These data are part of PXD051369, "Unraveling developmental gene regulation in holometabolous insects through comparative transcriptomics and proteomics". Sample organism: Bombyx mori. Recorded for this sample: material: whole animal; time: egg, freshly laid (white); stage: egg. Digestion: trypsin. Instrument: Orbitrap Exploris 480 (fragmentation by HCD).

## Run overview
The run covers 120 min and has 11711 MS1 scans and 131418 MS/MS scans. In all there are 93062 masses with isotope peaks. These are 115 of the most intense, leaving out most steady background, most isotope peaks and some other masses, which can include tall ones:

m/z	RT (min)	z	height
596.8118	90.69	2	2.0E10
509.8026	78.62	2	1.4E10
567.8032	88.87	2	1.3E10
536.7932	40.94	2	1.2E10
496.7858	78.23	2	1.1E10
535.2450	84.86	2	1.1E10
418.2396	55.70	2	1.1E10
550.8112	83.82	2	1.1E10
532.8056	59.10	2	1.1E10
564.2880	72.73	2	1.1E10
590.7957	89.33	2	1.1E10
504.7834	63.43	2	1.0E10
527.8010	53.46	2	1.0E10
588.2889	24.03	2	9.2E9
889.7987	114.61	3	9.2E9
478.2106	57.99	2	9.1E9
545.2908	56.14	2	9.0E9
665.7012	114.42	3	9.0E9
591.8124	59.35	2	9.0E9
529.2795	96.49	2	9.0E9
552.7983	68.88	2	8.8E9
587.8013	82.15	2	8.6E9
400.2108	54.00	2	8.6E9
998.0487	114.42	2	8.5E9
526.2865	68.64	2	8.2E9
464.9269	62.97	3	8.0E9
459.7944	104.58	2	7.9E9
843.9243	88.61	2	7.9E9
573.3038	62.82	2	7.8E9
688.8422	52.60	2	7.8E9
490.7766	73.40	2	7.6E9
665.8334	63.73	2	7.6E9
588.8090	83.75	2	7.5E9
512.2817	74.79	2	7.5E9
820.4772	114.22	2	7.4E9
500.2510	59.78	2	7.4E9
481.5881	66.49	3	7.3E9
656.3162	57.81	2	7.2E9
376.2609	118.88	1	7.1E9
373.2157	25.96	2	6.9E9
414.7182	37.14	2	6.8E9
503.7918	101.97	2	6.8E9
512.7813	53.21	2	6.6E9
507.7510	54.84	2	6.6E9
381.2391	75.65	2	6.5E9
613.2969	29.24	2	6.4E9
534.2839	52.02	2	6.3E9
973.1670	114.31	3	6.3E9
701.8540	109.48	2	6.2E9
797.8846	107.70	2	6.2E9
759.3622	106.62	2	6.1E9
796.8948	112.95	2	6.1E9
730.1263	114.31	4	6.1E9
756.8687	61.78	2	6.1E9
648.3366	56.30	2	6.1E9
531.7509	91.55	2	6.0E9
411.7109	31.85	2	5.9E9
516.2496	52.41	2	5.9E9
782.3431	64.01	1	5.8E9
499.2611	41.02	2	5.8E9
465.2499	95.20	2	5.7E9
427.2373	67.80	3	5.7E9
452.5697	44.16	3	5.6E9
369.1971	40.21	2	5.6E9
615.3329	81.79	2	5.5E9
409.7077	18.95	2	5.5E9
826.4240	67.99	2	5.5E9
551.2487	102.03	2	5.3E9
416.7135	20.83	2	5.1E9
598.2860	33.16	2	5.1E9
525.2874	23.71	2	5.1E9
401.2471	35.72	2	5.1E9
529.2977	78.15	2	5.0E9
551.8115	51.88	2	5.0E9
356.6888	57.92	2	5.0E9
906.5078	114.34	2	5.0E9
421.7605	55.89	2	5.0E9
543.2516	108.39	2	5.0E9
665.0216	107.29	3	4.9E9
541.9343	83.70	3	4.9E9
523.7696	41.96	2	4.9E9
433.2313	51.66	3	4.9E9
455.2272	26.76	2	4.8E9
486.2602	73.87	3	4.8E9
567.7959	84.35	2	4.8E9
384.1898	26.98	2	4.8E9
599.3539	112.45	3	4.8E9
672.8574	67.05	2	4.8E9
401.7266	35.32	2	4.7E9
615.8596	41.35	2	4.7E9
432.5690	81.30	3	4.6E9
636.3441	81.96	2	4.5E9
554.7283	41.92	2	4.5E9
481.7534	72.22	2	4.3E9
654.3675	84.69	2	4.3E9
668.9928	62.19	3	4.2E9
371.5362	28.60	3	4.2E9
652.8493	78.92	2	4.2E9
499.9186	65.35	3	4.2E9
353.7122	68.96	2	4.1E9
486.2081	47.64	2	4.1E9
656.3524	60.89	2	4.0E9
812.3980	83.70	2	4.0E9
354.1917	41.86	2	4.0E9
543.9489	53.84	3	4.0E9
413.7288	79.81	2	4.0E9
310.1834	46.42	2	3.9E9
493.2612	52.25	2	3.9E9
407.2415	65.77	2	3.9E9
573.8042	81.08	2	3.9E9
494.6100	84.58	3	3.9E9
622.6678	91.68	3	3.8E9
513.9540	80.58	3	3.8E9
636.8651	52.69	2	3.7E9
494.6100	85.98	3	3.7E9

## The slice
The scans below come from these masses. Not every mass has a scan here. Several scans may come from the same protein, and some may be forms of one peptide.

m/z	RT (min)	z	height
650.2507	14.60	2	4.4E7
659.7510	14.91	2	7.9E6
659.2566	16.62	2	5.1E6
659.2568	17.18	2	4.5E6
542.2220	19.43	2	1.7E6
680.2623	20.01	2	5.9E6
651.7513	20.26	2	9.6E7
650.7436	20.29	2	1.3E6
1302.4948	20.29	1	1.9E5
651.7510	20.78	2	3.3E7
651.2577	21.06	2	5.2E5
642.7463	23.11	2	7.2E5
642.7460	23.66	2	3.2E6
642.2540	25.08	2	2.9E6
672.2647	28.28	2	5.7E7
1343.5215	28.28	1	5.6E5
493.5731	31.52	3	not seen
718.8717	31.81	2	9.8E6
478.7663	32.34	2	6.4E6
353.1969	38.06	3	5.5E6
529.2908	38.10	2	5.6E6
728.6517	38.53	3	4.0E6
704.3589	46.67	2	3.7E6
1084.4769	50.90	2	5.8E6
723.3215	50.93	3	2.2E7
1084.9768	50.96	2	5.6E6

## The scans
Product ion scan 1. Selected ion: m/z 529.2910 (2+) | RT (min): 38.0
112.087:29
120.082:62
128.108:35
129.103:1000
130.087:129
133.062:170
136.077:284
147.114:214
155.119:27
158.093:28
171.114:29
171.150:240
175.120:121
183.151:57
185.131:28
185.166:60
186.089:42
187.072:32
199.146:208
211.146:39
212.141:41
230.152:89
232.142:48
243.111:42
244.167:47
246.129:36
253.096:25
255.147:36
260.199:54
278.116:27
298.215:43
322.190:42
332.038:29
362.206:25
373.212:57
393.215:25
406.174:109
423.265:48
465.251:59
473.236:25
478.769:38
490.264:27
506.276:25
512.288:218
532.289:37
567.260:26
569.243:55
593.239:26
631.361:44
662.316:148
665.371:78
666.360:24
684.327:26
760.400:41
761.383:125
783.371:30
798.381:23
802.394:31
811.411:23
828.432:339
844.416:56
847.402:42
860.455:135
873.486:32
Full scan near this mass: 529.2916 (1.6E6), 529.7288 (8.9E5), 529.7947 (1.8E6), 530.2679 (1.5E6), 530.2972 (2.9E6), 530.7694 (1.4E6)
Interpreted peaks: y(1) 147.114, y(2) 260.199, y(3) 423.265, y(5) 665.371, y(6) 828.432, y(7)++ 478.769, b(2) 230.152, b(3) 393.215, b(6) 798.381, y(1)-H2O 129.103, y(1)-NH3 130.087, y(6)-NH3 811.411, b(2)-H2O 212.141, internal YNQ 406.174, internal YNQY 569.243, imm. Y 136.077
Putative IDs:
* TKYNQYLK (confidence 0.99)
Protein: Low molecular mass lipoprotein PBMHP-12 (P09335) (or a close relative)

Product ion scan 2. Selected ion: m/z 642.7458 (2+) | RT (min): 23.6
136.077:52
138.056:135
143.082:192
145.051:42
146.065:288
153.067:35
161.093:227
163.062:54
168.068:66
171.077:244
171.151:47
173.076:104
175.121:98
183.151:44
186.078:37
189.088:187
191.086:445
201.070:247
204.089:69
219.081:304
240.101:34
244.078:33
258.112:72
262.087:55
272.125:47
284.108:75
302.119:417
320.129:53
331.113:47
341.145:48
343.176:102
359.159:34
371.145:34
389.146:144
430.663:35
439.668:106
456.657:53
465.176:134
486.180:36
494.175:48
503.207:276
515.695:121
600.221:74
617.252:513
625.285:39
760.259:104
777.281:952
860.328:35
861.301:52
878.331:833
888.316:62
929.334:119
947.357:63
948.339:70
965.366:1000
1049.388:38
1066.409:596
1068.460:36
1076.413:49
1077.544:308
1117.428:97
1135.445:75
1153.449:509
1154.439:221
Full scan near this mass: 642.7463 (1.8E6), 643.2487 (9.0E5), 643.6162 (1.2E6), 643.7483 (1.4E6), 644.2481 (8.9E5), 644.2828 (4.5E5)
Interpreted peaks: y(1) 175.121, y(3) 343.176, y(4) 503.207, y(5) 617.252, y(6) 777.281, y(6)++ 389.146, y(7) 878.331, y(7)++ 439.668, y(8) 965.366, y(9) 1066.409, y(10) 1153.449, b(2) 219.081, b(3) 320.129, y(4)-NH3 486.180, y(5)-NH3 600.221, y(6)-NH3 760.259, y(7)-H2O 860.328, y(7)-NH3 861.301, y(7)-H2O++ 430.663, y(8)-H2O 947.357, y(8)-NH3 948.339, y(9)-NH3 1049.388, y(10)-H2O 1135.445, b(2)-H2O 201.070, b(3)-H2O 302.119, a(2) 191.086, internal ST-CO 161.093, internal ST-H2O 171.077, internal ST 189.088, internal TC(cam)-H2O 244.078, internal TC(cam) 262.087
Putative IDs:
* MSTSTC(cam)NC(cam)N(-nh3)AR (confidence 0.75)
Protein: Low molecular mass lipoprotein PBMHP-12 (P09335), if the peptide is right

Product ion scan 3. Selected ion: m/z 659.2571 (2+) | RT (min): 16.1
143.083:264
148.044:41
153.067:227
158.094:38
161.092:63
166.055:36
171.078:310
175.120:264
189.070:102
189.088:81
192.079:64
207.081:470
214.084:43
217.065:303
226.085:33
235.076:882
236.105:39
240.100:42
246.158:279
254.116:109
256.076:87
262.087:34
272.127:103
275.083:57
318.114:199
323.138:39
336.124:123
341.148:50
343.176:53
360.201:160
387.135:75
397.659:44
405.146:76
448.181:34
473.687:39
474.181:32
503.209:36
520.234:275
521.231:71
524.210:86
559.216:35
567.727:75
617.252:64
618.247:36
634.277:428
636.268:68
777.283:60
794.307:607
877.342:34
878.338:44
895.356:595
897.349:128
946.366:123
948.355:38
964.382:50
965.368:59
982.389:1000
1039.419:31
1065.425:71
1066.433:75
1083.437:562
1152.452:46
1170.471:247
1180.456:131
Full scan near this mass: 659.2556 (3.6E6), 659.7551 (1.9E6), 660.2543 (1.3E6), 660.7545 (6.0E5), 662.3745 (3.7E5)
Interpreted peaks: y(1) 175.120, y(2) 246.158, y(3) 360.201, y(4) 520.234, y(5) 634.277, y(6) 794.307, y(6)++ 397.659, y(7) 895.356, y(7)++ 448.181, y(8) 982.389, y(9) 1083.437, y(10) 1170.471, b(2) 235.076, b(3) 336.124, b(5) 524.210, y(1)-NH3 158.094, y(3)-NH3 343.176, y(4)-NH3 503.209, y(5)-NH3 617.252, y(6)-NH3 777.283, y(7)-H2O 877.342, y(7)-NH3 878.338, y(8)-H2O 964.382, y(8)-NH3 965.368, y(9)-H2O 1065.425, y(10)-H2O 1152.452, b(2)-CH4SO 171.078, b(2)-H2O 217.065, b(3)-CH4SO 272.127, b(3)-H2O 318.114, b(4)-H2O 405.146, a(2) 207.081, internal ST-CO 161.092, internal ST 189.088, internal TC(cam) 262.087, internal C(cam)N 275.083, y(9)-H2O iso1 1066.433
Putative IDs:
* M(ox)STSTC(cam)NC(cam)NAR (confidence 0.99)
Protein: Low molecular mass lipoprotein PBMHP-12 (P09335)

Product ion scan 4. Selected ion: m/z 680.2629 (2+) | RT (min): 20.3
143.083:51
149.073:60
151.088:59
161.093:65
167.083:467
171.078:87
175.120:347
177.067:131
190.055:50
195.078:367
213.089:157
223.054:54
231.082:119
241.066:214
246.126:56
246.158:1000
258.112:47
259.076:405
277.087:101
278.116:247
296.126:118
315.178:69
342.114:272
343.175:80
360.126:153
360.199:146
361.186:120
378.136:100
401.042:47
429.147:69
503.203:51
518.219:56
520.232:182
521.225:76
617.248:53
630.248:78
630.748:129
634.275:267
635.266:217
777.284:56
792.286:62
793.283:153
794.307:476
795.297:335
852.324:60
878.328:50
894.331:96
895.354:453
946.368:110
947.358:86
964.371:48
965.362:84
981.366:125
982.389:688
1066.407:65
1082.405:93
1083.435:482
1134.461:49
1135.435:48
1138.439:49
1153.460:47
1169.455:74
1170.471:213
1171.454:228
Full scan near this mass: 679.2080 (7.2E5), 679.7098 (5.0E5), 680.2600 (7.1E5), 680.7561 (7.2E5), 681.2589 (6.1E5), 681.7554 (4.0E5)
Against scan 3, this peptide measures about 42.01 Da heavier. Shared peaks include that scan's y(3), y(4), y(5), y(6), y(7), y(8), y(9) and y(10). Shifted by that mass: scan 3's b(2) to 277.087, b(3) to 378.136.
Interpreted peaks: y(1) 175.120, y(2) 246.158, y(3) 360.199, y(4) 520.232, y(5) 634.275, y(6) 794.307, y(7) 895.354, y(8) 982.389, y(9) 1083.435, y(10) 1170.471, b(1) 190.055, b(2) 277.087, b(3) 378.136, y(3)-NH3 343.175, y(4)-NH3 503.203, y(5)-NH3 617.248, y(6)-NH3 777.284, y(7)-NH3 878.328, y(8)-H2O 964.371, y(8)-NH3 965.362, y(9)-NH3 1066.407, b(2)-CH4SO 213.089, b(2)-H2O 259.076, b(3)-H2O 360.126
Putative IDs:
* (ac)-M(ox)STSTC(cam)NC(cam)NAR (confidence 0.90)
Protein: Low molecular mass lipoprotein PBMHP-12 (P09335)

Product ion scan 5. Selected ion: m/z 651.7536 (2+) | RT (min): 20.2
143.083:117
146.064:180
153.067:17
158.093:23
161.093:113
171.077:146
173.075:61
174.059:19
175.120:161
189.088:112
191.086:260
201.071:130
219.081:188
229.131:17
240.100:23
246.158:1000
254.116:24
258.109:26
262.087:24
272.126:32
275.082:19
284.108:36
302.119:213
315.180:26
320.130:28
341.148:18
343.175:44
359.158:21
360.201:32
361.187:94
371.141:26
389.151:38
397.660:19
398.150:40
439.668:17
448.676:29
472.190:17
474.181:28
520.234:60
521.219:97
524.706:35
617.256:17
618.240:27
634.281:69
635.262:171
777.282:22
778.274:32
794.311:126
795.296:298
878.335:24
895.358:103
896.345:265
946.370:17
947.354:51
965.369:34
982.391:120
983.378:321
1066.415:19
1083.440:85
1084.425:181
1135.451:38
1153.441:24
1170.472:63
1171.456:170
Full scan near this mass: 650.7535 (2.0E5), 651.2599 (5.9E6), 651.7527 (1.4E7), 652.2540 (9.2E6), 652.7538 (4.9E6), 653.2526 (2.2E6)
Interpreted peaks: y(1) 175.120, y(2) 246.158, y(3) 361.187, y(4) 521.219, y(5) 635.262, y(6) 795.296, y(6)++ 398.150, y(7) 896.345, y(7)++ 448.676, y(8) 983.378, y(9) 1084.425, y(10) 1171.456, b(2) 219.081, b(3) 320.130, y(1)-NH3 158.093, y(2)-NH3 229.131, y(3)-H2O 343.175, y(5)-NH3 618.240, y(6)-NH3 778.274, y(7)-H2O 878.335, y(7)-H2O++ 439.668, y(8)-H2O 965.369, y(9)-H2O 1066.415, y(10)-H2O 1153.441, b(2)-H2O 201.071, b(3)-H2O 302.119, b(4)-H2O 389.151, a(2) 191.086, internal ST-CO 161.093, internal ST-H2O 171.077, internal ST 189.088, internal TC(cam) 262.087, internal C(cam)N 275.082
Putative IDs:
* MSTSTC(cam)NC(cam)N(deam)AR (confidence 0.98)
Protein: Low molecular mass lipoprotein PBMHP-12 (P09335)

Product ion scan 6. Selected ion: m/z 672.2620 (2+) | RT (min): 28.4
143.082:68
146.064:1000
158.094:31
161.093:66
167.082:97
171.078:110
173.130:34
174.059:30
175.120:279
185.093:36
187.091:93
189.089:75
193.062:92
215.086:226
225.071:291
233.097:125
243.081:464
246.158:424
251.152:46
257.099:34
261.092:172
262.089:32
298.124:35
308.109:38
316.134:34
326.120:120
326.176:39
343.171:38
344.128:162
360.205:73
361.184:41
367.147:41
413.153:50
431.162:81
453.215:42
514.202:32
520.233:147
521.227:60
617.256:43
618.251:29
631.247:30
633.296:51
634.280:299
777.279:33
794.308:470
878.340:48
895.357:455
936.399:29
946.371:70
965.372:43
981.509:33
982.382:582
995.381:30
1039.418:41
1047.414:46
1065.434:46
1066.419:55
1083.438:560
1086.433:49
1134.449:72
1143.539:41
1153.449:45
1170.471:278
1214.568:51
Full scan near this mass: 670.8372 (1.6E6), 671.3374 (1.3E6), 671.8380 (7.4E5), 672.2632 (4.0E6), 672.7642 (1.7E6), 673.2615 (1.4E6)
Relative to scan 4, this peptide measures about 16.00 Da lighter. Shared peaks include that scan's y(3), y(4), y(5), y(6), y(7), y(8), y(9) and y(10). Shifted by that mass: that scan's b(1) to 174.059, b(2) to 261.092.
Interpreted peaks: y(1) 175.120, y(2) 246.158, y(3) 360.205, y(4) 520.233, y(5) 634.280, y(6) 794.308, y(7) 895.357, y(8) 982.382, y(9) 1083.438, y(10) 1170.471, b(1) 174.059, b(2) 261.092, y(1)-NH3 158.094, y(3)-NH3 343.171, y(5)-NH3 617.256, y(6)-NH3 777.279, y(8)-NH3 965.372, y(9)-H2O 1065.434, y(9)-NH3 1066.419, y(10)-NH3 1153.449, b(2)-H2O 243.081, b(3)-H2O 344.128, b(4)-H2O 431.162, a(1) 146.064, a(2) 233.097, internal ST-CO 161.093, internal ST-H2O 171.078, internal ST 189.089, internal TC(cam) 262.089
Putative IDs:
* (ac)-MSTSTC(cam)NC(cam)NAR (confidence 0.90)
Protein: Low molecular mass lipoprotein PBMHP-12 (P09335)

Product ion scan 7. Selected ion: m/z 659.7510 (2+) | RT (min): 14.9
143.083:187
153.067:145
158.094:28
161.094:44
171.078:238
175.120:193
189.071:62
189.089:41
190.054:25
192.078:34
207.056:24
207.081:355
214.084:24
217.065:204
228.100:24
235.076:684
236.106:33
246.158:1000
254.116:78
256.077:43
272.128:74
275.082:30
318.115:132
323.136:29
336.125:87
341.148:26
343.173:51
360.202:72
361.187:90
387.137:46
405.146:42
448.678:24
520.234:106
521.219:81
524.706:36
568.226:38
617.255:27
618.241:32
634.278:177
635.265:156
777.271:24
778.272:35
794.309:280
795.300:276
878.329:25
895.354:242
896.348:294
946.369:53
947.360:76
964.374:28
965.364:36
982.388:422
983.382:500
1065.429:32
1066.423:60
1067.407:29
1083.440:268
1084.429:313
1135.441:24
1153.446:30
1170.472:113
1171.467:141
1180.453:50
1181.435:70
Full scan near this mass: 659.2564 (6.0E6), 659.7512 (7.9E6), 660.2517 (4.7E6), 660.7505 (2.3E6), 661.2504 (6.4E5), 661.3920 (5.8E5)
Relative to scan 3, this peptide measures about 0.99 Da heavier. The peaks in common include that scan's b(2), b(3), y(1) and y(2). Moved by the same mass: that scan's y(3) to 361.187, y(4) to 521.219, y(5) to 635.265, y(6) to 795.300, y(7) to 896.348.
Interpreted peaks: y(1) 175.120, y(2) 246.158, y(3) 361.187, y(4) 521.219, y(5) 635.265, y(6) 795.300, y(7) 896.348, y(7)++ 448.678, y(8) 983.382, y(9) 1084.429, y(10) 1171.467, b(2) 235.076, b(3) 336.125, y(1)-NH3 158.094, y(5)-NH3 618.241, y(6)-NH3 778.272, y(7)-H2O 878.329, y(8)-H2O 965.364, y(9)-H2O 1066.423, y(9)-NH3 1067.407, y(10)-H2O 1153.446, b(2)-CH4SO 171.078, b(2)-H2O 217.065, b(3)-CH4SO 272.128, b(3)-H2O 318.115, b(4)-H2O 405.146, a(2) 207.081, internal ST-CO 161.094, internal ST 189.089, internal C(cam)N 275.082
Putative IDs:
* M(ox)STSTC(cam)NC(cam)N(deam)AR (confidence 0.95)
Protein: Low molecular mass lipoprotein PBMHP-12 (P09335)

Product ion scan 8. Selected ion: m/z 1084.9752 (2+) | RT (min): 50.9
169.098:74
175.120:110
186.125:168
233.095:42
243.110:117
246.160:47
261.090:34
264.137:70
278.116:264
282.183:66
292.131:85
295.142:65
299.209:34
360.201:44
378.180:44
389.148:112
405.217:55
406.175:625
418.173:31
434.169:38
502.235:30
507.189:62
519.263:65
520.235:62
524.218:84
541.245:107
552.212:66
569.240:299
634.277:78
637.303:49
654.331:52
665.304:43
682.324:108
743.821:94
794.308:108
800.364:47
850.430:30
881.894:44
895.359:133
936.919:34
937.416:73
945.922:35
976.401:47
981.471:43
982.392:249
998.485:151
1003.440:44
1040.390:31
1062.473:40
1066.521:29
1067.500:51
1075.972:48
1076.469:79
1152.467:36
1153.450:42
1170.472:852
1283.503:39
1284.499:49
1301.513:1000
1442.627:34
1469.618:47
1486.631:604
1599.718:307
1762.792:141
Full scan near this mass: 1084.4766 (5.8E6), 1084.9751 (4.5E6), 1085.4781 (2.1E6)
Against scan 6, the neutral mass is about 825.43 Da heavier. Recurring here: that scan's y(2), y(3), y(4), y(5), y(6), y(7), y(8) and y(10).
Interpreted peaks: y(1) 175.120, y(2) 246.160, y(3) 360.201, y(4) 520.235, y(5) 634.277, y(6) 794.308, y(7) 895.359, y(8) 982.392, y(10) 1170.472, y(11) 1301.513, y(16)++ 1003.440, b(2) 278.116, b(3) 406.175, b(4) 569.240, b(5) 682.324, y(10)-H2O 1152.467, y(10)-NH3 1153.450, y(11)-H2O 1283.503, y(12)-H2O 1469.618, y(15)-H2O++ 937.416, b(2)-NH3 261.090, b(3)-NH3 389.148, b(4)-NH3 552.212, b(5)-NH3 665.304, a(3) 378.180, a(4) 541.245, a(5) 654.331, precursor-H2O++ 1075.972, internal NQ 243.110, internal QY-CO 264.137, internal QY 292.131, internal QYL 405.217, internal NQYL 519.263, precursor-H2O++ iso1 1076.469, y(11)-H2O iso1 1284.499
Putative IDs:
* YNQYLK(cm)MSTSTC(cam)NC(cam)NAR (confidence 0.75)
Protein: Low molecular mass lipoprotein PBMHP-12 (P09335), if the peptide is right

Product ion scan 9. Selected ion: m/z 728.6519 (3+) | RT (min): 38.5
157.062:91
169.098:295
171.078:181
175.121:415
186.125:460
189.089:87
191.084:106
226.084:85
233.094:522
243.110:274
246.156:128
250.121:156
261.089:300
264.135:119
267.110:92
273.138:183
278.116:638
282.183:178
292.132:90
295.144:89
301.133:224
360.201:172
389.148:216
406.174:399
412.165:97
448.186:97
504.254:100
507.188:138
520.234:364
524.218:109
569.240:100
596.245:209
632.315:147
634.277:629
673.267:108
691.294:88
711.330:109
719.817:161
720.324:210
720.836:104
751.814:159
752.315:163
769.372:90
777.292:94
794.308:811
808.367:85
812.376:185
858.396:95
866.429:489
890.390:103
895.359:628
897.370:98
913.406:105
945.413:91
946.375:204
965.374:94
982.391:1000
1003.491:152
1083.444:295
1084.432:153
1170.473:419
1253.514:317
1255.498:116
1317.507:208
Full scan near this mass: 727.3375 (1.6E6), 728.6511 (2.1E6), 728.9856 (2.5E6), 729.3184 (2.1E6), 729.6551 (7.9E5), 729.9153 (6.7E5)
Against scan 3, this peptide measures about 866.43 Da heavier. The peaks in common include that scan's y(4), y(5), y(6), y(7), y(7)++, y(8), y(9) and y(10).
Interpreted peaks: y(1) 175.121, y(2) 246.156, y(3) 360.201, y(4) 520.234, y(5) 634.277, y(6) 794.308, y(7) 895.359, y(7)++ 448.186, y(8) 982.391, y(9) 1083.444, y(10) 1170.473, y(11) 1317.507, y(12)++ 751.814, y(13)++ 808.367, b(2) 278.116, b(3) 406.174, b(4) 569.240, y(11)-CH4SO 1253.514, y(12)-CH4SO++ 719.817, y(15)-NH3++ 945.413, b(2)-NH3 261.089, b(3)-NH3 389.148, a(2) 250.121, internal ST-H2O 171.078, internal ST 189.089, internal NQ 243.110, internal QY-CO 264.135, internal QY 292.132, y(12)-CH4SO++ iso1 720.324, y(12)++ iso1 752.315
Putative IDs:
* YNQYLK(cam)M(ox)STSTC(cam)NC(cam)NAR (confidence 0.90)
Protein: Low molecular mass lipoprotein PBMHP-12 (P09335)

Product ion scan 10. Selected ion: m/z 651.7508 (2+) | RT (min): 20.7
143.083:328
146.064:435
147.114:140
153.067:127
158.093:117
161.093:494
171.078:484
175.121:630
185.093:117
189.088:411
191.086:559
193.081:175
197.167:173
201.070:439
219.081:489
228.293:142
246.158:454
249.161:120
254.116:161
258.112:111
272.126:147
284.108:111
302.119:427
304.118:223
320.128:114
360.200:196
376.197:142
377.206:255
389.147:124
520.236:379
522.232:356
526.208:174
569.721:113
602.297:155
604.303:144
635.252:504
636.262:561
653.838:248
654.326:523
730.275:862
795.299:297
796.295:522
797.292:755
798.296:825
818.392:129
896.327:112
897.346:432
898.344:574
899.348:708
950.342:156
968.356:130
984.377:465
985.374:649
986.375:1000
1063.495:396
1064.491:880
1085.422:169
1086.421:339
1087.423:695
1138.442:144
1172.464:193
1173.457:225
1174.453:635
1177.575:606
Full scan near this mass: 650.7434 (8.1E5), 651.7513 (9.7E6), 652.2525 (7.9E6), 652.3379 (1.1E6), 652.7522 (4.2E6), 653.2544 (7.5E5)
The same precursor as scan 5. A modification may sit on another residue here, which would move the fragments between the two sites. Recurring here: that scan's b(2), b(3), y(1), y(2), y(5), y(6) and y(7).
Interpreted peaks: y(1) 175.121, y(2) 246.158, y(3) 360.200, y(4) 520.236, y(5) 635.252, y(6) 795.299, y(7) 896.327, b(2) 219.081, b(3) 320.128, y(1)-NH3 158.093, b(2)-H2O 201.070, b(3)-H2O 302.119, b(4)-H2O 389.147, a(2) 191.086
Putative IDs:
* MSTSTC(cam)N(deam)C(cam)NAR (confidence 0.90)
* MSTSTC(cam)NC(cam)N(deam)AR (confidence 0.05)
The peaks do not settle the modification site.
Protein: Low molecular mass lipoprotein PBMHP-12 (P09335)

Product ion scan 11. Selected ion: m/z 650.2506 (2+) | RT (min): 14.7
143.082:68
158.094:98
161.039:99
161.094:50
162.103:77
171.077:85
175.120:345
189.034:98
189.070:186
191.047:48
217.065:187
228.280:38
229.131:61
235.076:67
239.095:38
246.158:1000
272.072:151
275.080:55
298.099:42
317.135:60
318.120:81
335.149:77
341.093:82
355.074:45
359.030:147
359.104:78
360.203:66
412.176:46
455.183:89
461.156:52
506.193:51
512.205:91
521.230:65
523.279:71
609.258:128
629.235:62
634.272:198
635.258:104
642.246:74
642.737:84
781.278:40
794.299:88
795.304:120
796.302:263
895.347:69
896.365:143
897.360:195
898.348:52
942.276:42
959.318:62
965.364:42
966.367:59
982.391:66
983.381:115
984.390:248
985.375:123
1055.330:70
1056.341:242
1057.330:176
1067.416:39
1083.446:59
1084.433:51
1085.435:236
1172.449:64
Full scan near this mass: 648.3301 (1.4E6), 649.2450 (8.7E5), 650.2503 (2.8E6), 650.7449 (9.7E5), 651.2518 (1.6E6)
Interpreted peaks: y(1) 175.120, y(2) 246.158, y(3) 360.203, y(5) 634.272, y(6) 794.299, y(7) 895.347, y(8) 982.391, b(2) 235.076, b(3) 318.120, b(5) 506.193, y(1)-NH3 158.094, y(2)-NH3 229.131, y(8)-NH3 965.364, b(2)-CH4SO 171.077, b(2)-H2O 217.065
Putative IDs:
* M(ox)ST(-h2o)STC(cam)NC(cam)NAR (confidence 0.45)
* M(ox)S(-h2o)TSTC(cam)NC(cam)NAR (confidence 0.45)
The peaks do not settle the modification site.
Protein: Low molecular mass lipoprotein PBMHP-12 (P09335)

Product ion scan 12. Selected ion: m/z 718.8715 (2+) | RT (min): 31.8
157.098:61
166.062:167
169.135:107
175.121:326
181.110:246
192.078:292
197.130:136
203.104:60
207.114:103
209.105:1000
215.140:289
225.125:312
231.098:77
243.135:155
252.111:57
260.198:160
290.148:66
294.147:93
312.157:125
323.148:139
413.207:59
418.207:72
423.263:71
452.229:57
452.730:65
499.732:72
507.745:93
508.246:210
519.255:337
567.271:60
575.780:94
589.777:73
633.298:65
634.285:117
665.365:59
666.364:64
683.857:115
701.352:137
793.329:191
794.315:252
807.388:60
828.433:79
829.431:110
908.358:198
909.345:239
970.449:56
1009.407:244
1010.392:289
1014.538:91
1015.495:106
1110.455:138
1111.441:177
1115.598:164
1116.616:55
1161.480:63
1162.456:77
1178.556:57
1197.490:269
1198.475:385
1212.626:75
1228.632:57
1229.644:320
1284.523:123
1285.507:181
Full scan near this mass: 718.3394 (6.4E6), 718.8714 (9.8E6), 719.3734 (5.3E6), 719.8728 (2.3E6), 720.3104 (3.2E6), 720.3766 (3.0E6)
Against scan 1, the neutral mass is about 379.16 Da heavier. Recurring here: scan 1's y(2), y(3), y(5) and y(6).
Interpreted peaks: y(2) 260.198, y(3) 423.263, y(5) 665.365, y(6) 828.433, y(9) 1228.632, b(2) 209.105, b(3) 323.148, b(8)++ 507.745, a(2) 181.110
Putative IDs:
* AHNTK(cam)YNQYLK (confidence 0.70)
Protein: Low molecular mass lipoprotein PBMHP-12 (P09335), if the peptide is right

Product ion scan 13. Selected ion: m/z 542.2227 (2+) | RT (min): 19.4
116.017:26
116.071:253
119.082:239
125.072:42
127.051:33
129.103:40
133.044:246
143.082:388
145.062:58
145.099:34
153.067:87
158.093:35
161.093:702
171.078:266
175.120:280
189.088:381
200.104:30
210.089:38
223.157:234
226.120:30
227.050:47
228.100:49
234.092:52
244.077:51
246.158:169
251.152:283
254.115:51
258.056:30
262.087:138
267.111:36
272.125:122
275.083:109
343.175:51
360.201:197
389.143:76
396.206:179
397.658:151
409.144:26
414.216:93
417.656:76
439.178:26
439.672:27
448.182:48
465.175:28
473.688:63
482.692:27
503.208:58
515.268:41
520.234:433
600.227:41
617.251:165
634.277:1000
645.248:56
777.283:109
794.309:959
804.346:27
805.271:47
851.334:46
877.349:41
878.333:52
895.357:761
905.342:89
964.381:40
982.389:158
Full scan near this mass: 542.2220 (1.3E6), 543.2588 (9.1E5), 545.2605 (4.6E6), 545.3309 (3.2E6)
Compared with scan 10, this peptide measures about 219.06 Da lighter. The peaks in common include that scan's y(1), y(2), y(3) and y(4).
Interpreted peaks: y(1) 175.120, y(2) 246.158, y(3) 360.201, y(4) 520.234, y(5) 634.277, y(6) 794.309, y(6)++ 397.658, y(7) 895.357, y(7)++ 448.182, y(8) 982.389, b(2) 189.088, y(1)-NH3 158.093, y(3)-NH3 343.175, y(4)-NH3 503.208, y(5)-NH3 617.251, y(6)-NH3 777.283, y(6)-NH3++ 389.143, y(7)-H2O 877.349, y(7)-NH3 878.333, y(7)-H2O++ 439.178, y(7)-NH3++ 439.672, y(8)-H2O 964.381, y(8)-H2O++ 482.692, b(2)-H2O 171.078, b(3)-H2O 272.125, a(2) 161.093, internal TC(cam)-CO 234.092, internal TC(cam)-H2O 244.077, internal TC(cam) 262.087, internal C(cam)N 275.083, imm. C(cam) 133.044
Putative IDs:
* TSTC(cam)NC(cam)NAR (confidence 0.99)
Protein: Low molecular mass lipoprotein PBMHP-12 (P09335)

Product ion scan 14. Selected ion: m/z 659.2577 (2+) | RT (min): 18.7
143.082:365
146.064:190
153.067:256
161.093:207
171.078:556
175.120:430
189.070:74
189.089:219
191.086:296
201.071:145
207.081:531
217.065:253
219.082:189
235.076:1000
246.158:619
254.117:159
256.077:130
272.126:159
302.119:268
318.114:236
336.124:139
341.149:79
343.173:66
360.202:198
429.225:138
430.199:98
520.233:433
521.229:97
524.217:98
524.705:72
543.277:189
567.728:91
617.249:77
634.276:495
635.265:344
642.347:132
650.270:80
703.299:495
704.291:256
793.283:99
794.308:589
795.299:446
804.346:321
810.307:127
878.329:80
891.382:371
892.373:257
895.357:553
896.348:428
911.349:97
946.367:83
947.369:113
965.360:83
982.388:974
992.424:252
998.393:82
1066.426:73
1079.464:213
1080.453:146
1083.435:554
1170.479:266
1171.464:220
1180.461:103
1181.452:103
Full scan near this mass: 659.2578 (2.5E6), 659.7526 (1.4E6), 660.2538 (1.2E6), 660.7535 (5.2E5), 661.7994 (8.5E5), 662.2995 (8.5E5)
Same precursor as scan 3, but 3 min later. The peaks in common include that scan's y(3), y(4), y(5), y(6), y(7), y(8), y(9) and y(10).
Interpreted peaks: y(1) 175.120, y(2) 246.158, y(3) 360.202, y(4) 520.233, y(5) 634.276, y(6) 794.308, y(7) 895.357, y(8) 982.388, y(9) 1083.435, y(10) 1170.479, b(2) 235.076, b(3) 336.124, y(3)-NH3 343.173, y(5)-NH3 617.249, y(7)-NH3 878.329, y(8)-NH3 965.360, b(2)-CH4SO 171.078, b(2)-H2O 217.065, b(3)-CH4SO 272.126, b(3)-H2O 318.114, a(2) 207.081, internal ST-CO 161.093, internal ST 189.089
Putative IDs:
* M(ox)STSTC(cam)NC(cam)NAR (confidence 0.99)
Protein: Low molecular mass lipoprotein PBMHP-12 (P09335)

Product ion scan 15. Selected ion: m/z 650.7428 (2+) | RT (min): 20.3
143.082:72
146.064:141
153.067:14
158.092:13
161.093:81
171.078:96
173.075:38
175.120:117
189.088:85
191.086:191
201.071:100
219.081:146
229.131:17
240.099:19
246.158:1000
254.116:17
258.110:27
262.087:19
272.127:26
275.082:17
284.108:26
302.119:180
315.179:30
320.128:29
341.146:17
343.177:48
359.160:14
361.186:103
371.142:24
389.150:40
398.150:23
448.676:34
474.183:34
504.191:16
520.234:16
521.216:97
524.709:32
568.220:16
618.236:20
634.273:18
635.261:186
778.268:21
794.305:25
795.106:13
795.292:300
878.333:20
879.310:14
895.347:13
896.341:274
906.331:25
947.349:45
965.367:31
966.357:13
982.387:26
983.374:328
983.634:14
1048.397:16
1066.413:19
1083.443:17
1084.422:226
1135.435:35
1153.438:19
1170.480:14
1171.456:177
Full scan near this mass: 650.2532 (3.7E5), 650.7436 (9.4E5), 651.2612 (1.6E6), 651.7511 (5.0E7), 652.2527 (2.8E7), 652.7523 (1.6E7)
Interpreted peaks: none
Putative IDs: no peptide assigned

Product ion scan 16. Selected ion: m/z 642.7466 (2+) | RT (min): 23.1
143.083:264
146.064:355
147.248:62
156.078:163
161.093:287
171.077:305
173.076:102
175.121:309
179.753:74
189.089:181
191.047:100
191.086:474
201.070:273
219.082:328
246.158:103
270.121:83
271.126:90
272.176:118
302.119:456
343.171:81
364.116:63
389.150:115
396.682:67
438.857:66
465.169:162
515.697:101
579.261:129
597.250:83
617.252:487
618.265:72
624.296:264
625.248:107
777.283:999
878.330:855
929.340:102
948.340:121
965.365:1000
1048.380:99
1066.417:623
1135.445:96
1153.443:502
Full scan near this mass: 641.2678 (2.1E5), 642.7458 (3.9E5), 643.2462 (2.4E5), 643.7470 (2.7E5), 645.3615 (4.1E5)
Against scan 10, this peptide measures about 18.01 Da lighter. Shared peaks include that scan's b(2), y(1) and y(2). Shifted by that mass: scan 10's y(5) to 617.252, y(6) to 777.283, y(7) to 878.330.
Interpreted peaks: y(1) 175.121, y(2) 246.158, y(3) 343.171, y(5) 617.252, y(6) 777.283, y(7) 878.330, y(8) 965.365, y(9) 1066.417, y(10) 1153.443, b(2) 219.082, y(8)-NH3 948.340, y(10)-H2O 1135.445, b(2)-H2O 201.070, b(3)-H2O 302.119, b(4)-H2O 389.150, a(2) 191.086, internal ST-CO 161.093, internal ST-H2O 171.077, internal ST 189.089
Putative IDs:
* MSTSTC(cam)NC(cam)N(-nh3)AR (confidence 0.50)
* MSTSTC(cam)N(-nh3)C(cam)NAR (confidence 0.25)
The peaks do not settle the modification site.
Protein: Low molecular mass lipoprotein PBMHP-12 (P09335), if the peptide is right

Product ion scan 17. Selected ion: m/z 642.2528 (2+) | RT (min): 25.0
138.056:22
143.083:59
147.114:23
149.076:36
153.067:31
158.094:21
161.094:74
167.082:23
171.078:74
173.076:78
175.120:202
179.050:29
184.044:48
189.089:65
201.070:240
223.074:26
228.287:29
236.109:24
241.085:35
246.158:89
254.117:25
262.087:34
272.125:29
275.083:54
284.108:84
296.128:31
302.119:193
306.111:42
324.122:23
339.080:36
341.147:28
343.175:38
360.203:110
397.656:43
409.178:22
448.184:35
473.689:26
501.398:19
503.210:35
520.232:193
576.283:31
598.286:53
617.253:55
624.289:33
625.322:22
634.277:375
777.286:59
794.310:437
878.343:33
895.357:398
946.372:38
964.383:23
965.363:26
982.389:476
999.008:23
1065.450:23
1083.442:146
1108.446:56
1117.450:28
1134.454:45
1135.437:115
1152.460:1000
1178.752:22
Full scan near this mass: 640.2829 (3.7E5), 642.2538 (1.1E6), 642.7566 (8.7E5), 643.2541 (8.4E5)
Compared with scan 10, the neutral mass is about 19.00 Da lighter. Recurring here: scan 10's y(1), y(2), y(3) and y(4).
Interpreted peaks: y(1) 175.120, y(2) 246.158, y(3) 360.203, y(4) 520.232, y(5) 634.277, y(6) 794.310, y(6)++ 397.656, y(7) 895.357, y(7)++ 448.184, y(8) 982.389, y(9) 1083.442, y(10) 1152.460, b(2) 201.070, b(3) 302.119, y(1)-NH3 158.094, y(3)-NH3 343.175, y(4)-NH3 503.210, y(5)-NH3 617.253, y(6)-NH3 777.286, y(8)-H2O 964.383, y(8)-NH3 965.363, y(10)-H2O 1134.454, y(10)-NH3 1135.437, b(3)-H2O 284.108, a(2) 173.076, internal S(-h2o)T-CO 143.083, internal S(-h2o)T-H2O 153.067, internal TS-CO 161.094, internal S(-h2o)T 171.078, internal TS 189.089, internal TC(cam) 262.087, internal C(cam)N 275.083
Putative IDs:
* MS(-h2o)TSTC(cam)NC(cam)NAR (confidence 0.90)
Protein: Low molecular mass lipoprotein PBMHP-12 (P09335)

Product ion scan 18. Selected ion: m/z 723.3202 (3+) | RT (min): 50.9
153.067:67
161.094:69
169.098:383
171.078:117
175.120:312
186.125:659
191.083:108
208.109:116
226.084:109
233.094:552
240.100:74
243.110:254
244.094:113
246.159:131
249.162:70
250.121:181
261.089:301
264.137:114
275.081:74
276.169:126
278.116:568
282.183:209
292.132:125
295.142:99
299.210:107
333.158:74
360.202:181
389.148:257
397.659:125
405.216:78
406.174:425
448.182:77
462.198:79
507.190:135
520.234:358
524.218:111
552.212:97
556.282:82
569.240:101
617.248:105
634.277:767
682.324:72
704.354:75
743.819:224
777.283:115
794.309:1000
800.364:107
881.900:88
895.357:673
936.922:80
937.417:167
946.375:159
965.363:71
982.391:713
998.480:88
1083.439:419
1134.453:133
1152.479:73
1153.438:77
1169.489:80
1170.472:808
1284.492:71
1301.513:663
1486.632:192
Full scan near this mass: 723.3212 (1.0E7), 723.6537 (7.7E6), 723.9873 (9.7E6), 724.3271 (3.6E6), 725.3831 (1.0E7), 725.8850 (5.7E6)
Against scan 9, the neutral mass is about 16.00 Da lighter. Recurring here: scan 9's y(4), y(5), y(6), y(7), y(7)++, y(8), y(9) and y(10). Moved by the same mass, divided by the ion's charge: that scan's y(11) to 1301.513, y(12)++ to 743.819, y(13)++ to 800.364.
Interpreted peaks: y(1) 175.120, y(2) 246.159, y(3) 360.202, y(4) 520.234, y(5) 634.277, y(6) 794.309, y(6)++ 397.659, y(7) 895.357, y(7)++ 448.182, y(8) 982.391, y(9) 1083.439, y(10) 1170.472, y(11) 1301.513, y(12) 1486.632, y(12)++ 743.819, y(13)++ 800.364, y(14)++ 881.900, b(2) 278.116, b(3) 406.174, b(4) 569.240, b(5) 682.324, b(7) 998.480, y(5)-NH3 617.248, y(6)-NH3 777.283, y(8)-NH3 965.363, y(10)-NH3 1153.438, y(11)-NH3 1284.492, y(15)-H2O++ 936.922, y(15)-NH3++ 937.417, b(2)-NH3 261.089, b(3)-NH3 389.148, b(4)-NH3 552.212, a(2) 250.121, internal NQ 243.110, internal QY-CO 264.137, internal C(cam)N 275.081, internal QY 292.132, internal LK(cam) 299.210, internal QYL 405.216
Putative IDs:
* YNQYLK(cam)MSTSTC(cam)NC(cam)NAR (confidence 0.90)
Protein: Low molecular mass lipoprotein PBMHP-12 (P09335)

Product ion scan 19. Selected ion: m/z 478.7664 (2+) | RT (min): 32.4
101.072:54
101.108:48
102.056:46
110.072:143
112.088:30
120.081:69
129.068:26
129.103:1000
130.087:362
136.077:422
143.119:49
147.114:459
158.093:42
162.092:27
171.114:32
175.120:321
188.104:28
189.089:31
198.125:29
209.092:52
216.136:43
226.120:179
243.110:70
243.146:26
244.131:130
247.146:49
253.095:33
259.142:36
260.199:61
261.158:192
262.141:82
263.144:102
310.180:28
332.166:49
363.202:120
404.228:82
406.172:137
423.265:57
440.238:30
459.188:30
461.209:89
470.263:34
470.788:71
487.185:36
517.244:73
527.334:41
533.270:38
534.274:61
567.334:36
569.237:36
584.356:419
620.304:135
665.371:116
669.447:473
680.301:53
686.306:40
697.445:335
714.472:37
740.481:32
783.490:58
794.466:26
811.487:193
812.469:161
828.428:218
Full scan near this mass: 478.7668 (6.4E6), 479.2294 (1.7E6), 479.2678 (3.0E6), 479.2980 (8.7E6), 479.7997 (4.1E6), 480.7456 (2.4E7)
Relative to scan 1, this peptide measures about 101.05 Da lighter. Shared peaks include scan 1's y(1), y(2), y(3), y(5) and y(6).
Interpreted peaks: y(1) 147.114, y(2) 260.199, y(3) 423.265, y(5) 665.371, y(6) 828.428, b(4) 534.274, y(1)-H2O 129.103, y(1)-NH3 130.087, b(4)-NH3 517.244, b(5)-NH3 680.301, a(1) 101.108, precursor-NH3++ 470.263, imm. Q 101.072, imm. Y 136.077
Putative IDs:
* KYNQYLK (confidence 0.95)
Protein: Low molecular mass lipoprotein PBMHP-12 (P09335) (or a close relative)

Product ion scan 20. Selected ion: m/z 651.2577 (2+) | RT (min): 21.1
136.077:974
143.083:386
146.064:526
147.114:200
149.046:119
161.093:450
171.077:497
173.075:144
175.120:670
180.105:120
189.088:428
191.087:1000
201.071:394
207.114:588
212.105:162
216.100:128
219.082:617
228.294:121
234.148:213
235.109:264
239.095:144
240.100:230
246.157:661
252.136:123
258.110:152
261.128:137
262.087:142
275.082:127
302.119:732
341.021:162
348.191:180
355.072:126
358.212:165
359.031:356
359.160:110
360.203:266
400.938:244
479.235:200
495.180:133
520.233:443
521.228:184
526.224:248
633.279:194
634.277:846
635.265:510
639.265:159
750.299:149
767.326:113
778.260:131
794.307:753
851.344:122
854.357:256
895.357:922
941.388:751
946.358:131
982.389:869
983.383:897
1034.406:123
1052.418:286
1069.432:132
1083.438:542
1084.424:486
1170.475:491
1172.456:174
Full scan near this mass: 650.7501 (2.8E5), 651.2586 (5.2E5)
Against scan 10, the neutral mass is about 0.99 Da lighter. Shared peaks include that scan's b(2), y(1), y(2), y(3) and y(4). Moved by the same mass: that scan's y(5) to 634.277, y(6) to 794.307, y(7) to 895.357.
Interpreted peaks: y(1) 175.120, y(2) 246.157, y(3) 360.203, y(4) 520.233, y(5) 634.277, y(6) 794.307, y(7) 895.357, y(8) 982.389, y(9) 1083.438, y(10) 1170.475, b(2) 219.082, b(2)-H2O 201.071, b(3)-H2O 302.119, a(2) 191.087, internal ST-CO 161.093, internal ST-H2O 171.077, internal ST 189.088, internal TC(cam) 262.087, internal C(cam)N 275.082
Putative IDs:
* MSTSTC(cam)NC(cam)NAR (confidence 0.99)
Protein: Low molecular mass lipoprotein PBMHP-12 (P09335)

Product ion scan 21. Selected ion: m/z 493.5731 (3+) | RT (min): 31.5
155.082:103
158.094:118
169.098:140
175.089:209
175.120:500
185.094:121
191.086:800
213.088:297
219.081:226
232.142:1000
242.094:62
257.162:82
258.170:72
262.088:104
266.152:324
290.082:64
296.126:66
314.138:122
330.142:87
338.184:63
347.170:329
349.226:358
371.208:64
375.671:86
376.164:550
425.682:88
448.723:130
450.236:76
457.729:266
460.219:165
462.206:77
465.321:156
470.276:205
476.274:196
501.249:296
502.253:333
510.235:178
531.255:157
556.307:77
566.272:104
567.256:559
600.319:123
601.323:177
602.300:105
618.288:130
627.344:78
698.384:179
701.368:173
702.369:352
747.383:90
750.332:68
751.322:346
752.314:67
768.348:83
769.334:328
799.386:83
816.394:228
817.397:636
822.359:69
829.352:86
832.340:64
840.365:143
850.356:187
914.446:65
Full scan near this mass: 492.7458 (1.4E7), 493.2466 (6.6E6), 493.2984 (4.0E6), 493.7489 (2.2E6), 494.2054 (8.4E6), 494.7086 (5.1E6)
Interpreted peaks: y(1) 175.120, y(4) 460.219, y(5) 531.255, y(6) 618.288, b(3) 371.208, b(4) 470.276, b(7) 747.383, y(1)-NH3 158.094, y(9)-NH3 829.352, b(10)-H2O++ 501.249
Putative IDs:
* DRVVYGGNSAD(-h2o)STR (confidence 0.15)
* DRVVYGGNSADST(-h2o)R (confidence 0.10)
* DRVVYGGNSADS(-h2o)TR (confidence 0.10)
The peaks do not settle the modification site.
Protein: Low molecular mass lipoprotein PBMHP-12 (P09335), if the peptide is right

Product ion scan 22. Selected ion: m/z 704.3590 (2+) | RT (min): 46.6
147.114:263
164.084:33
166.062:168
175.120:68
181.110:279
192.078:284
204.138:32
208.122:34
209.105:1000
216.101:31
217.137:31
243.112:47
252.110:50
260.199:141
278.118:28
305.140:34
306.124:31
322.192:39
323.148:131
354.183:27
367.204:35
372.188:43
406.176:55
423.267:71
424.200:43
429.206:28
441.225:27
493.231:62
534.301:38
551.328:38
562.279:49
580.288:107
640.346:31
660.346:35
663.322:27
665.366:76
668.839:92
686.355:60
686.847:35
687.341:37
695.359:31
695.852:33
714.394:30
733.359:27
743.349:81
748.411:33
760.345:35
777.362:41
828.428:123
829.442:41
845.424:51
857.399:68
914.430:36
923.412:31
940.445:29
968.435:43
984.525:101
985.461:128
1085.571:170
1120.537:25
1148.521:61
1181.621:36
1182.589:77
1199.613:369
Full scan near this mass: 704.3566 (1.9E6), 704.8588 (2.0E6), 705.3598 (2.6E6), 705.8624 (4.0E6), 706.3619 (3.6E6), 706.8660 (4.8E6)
Against scan 1, this peptide measures about 350.14 Da heavier. The peaks in common include that scan's y(1), y(2), y(3), y(5) and y(6). Shifted by that mass: that scan's b(2) to 580.288 (b(5) here), b(3) to 743.349 (b(6) here), b(6) to 1148.521 (b(9) here).
Interpreted peaks: y(1) 147.114, y(2) 260.199, y(3) 423.267, y(4) 551.328, y(5) 665.366, y(6) 828.428, y(7) 984.525, y(8) 1085.571, y(9) 1199.613, y(10)++ 668.839, b(2) 209.105, b(3) 323.148, b(4) 424.200, b(5) 580.288, b(6) 743.349, b(7) 857.399, b(7)++ 429.206, b(8) 985.461, b(8)++ 493.231, b(9) 1148.521, y(4)-NH3 534.301, y(9)-NH3 1182.589, b(3)-H2O 305.140, b(3)-NH3 306.124, b(5)-H2O 562.279, b(8)-NH3 968.435, a(2) 181.110, precursor-H2O++ 695.359, precursor-NH3++ 695.852, internal NT 216.101, internal NQ 243.112, internal HN 252.110, internal YN 278.118, internal NTK(fo)-H2O 354.183, internal NTK(fo) 372.188, internal YNQ 406.176
Putative IDs:
* AHNTK(fo)YNQYLK (confidence 0.90)
Protein: Low molecular mass lipoprotein PBMHP-12 (P09335)

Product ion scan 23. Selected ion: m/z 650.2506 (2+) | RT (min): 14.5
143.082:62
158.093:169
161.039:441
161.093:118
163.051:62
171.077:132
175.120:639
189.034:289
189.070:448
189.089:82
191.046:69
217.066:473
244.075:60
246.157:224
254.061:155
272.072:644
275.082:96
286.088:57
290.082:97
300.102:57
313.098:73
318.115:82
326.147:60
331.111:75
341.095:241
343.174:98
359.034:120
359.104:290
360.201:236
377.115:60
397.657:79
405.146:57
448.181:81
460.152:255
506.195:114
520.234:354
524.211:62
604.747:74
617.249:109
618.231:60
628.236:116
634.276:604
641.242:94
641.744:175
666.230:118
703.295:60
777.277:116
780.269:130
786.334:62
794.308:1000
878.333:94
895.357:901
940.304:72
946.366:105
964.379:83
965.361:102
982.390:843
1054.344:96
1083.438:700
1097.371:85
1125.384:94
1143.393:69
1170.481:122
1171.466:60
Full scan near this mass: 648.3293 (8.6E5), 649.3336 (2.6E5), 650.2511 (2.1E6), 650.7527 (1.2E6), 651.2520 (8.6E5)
Compared with scan 17, this peptide measures about 16.00 Da heavier. Recurring here: scan 17's y(4), y(5), y(6), y(6)++, y(7), y(7)++, y(8) and y(9). Moved by the same mass: scan 17's b(2) to 217.066, b(3) to 318.115.
Interpreted peaks: y(1) 175.120, y(2) 246.157, y(3) 360.201, y(4) 520.234, y(5) 634.276, y(6) 794.308, y(6)++ 397.657, y(7) 895.357, y(7)++ 448.181, y(8) 982.390, y(9) 1083.438, b(2) 217.066, b(3) 318.115, b(4) 405.146, b(5) 506.195, b(6) 666.230, b(7) 780.269, b(8) 940.304, b(9) 1054.344, b(10) 1125.384, y(1)-NH3 158.093, y(3)-NH3 343.174, y(5)-NH3 617.249, y(6)-NH3 777.277, y(7)-NH3 878.333, y(8)-H2O 964.379, y(8)-NH3 965.361, b(3)-H2O 300.102, a(2) 189.070, precursor-H2O++ 641.242, precursor-NH3++ 641.744, internal S(-h2o)T-CO 143.082, internal TS-CO 161.093, internal S(-h2o)T 171.077, internal TS 189.089, internal C(cam)N 275.082
Putative IDs:
* M(ox)S(-h2o)TSTC(cam)NC(cam)NAR (confidence 0.90)
Protein: Low molecular mass lipoprotein PBMHP-12 (P09335)

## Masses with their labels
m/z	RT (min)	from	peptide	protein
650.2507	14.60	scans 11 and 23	M(ox)S(-h2o)TSTC(cam)NC(cam)NAR	Low molecular mass lipoprotein PBMHP-12 (P09335)
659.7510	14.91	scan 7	M(ox)STSTC(cam)NC(cam)N(deam)AR	Low molecular mass lipoprotein PBMHP-12 (P09335)
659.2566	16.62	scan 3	M(ox)STSTC(cam)NC(cam)NAR	Low molecular mass lipoprotein PBMHP-12 (P09335)
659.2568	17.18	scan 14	M(ox)STSTC(cam)NC(cam)NAR	Low molecular mass lipoprotein PBMHP-12 (P09335)
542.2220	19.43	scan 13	TSTC(cam)NC(cam)NAR	Low molecular mass lipoprotein PBMHP-12 (P09335)
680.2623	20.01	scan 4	(ac)-M(ox)STSTC(cam)NC(cam)NAR	Low molecular mass lipoprotein PBMHP-12 (P09335)
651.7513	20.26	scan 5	MSTSTC(cam)NC(cam)N(deam)AR	Low molecular mass lipoprotein PBMHP-12 (P09335)
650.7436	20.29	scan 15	no label	-
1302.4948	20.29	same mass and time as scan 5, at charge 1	MSTSTC(cam)NC(cam)N(deam)AR	Low molecular mass lipoprotein PBMHP-12 (P09335)
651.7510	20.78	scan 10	MSTSTC(cam)N(deam)C(cam)NAR (site uncertain)	Low molecular mass lipoprotein PBMHP-12 (P09335)
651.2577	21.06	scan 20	MSTSTC(cam)NC(cam)NAR	Low molecular mass lipoprotein PBMHP-12 (P09335)
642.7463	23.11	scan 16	MSTSTC(cam)NC(cam)N(-nh3)AR (uncertain)	Low molecular mass lipoprotein PBMHP-12 (P09335), if the peptide is right
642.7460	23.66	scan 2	MSTSTC(cam)NC(cam)N(-nh3)AR (uncertain)	Low molecular mass lipoprotein PBMHP-12 (P09335), if the peptide is right
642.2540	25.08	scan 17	MS(-h2o)TSTC(cam)NC(cam)NAR	Low molecular mass lipoprotein PBMHP-12 (P09335)
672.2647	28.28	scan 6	(ac)-MSTSTC(cam)NC(cam)NAR	Low molecular mass lipoprotein PBMHP-12 (P09335)
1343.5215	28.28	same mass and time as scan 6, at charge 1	(ac)-MSTSTC(cam)NC(cam)NAR	Low molecular mass lipoprotein PBMHP-12 (P09335)
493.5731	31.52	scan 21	DRVVYGGNSAD(-h2o)STR (only a guess)	Low molecular mass lipoprotein PBMHP-12 (P09335), if the peptide is right
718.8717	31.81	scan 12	AHNTK(cam)YNQYLK (uncertain)	Low molecular mass lipoprotein PBMHP-12 (P09335), if the peptide is right
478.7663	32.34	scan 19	KYNQYLK	Low molecular mass lipoprotein PBMHP-12 (P09335) (or a close relative)
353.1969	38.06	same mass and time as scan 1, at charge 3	TKYNQYLK	Low molecular mass lipoprotein PBMHP-12 (P09335) (or a close relative)
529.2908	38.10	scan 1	TKYNQYLK	Low molecular mass lipoprotein PBMHP-12 (P09335) (or a close relative)
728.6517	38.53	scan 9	YNQYLK(cam)M(ox)STSTC(cam)NC(cam)NAR	Low molecular mass lipoprotein PBMHP-12 (P09335)
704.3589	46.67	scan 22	AHNTK(fo)YNQYLK	Low molecular mass lipoprotein PBMHP-12 (P09335)
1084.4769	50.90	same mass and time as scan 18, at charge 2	YNQYLK(cam)MSTSTC(cam)NC(cam)NAR	Low molecular mass lipoprotein PBMHP-12 (P09335)
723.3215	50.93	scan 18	YNQYLK(cam)MSTSTC(cam)NC(cam)NAR	Low molecular mass lipoprotein PBMHP-12 (P09335)
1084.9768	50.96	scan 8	YNQYLK(cm)MSTSTC(cam)NC(cam)NAR (uncertain)	Low molecular mass lipoprotein PBMHP-12 (P09335), if the peptide is right

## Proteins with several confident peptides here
- Scans 1, 3, 4, 5, 6, 7, 9, 10, 11, 13, 14, 17, 18, 19, 20, 22 and 23: 6 peptides of Low molecular mass lipoprotein PBMHP-12 (P09335). These scans cover residues 167-188 of its 264 residues. 2 of the peptides could also come from a close relative. Scans 2, 8, 12, 16 and 21 may belong here too.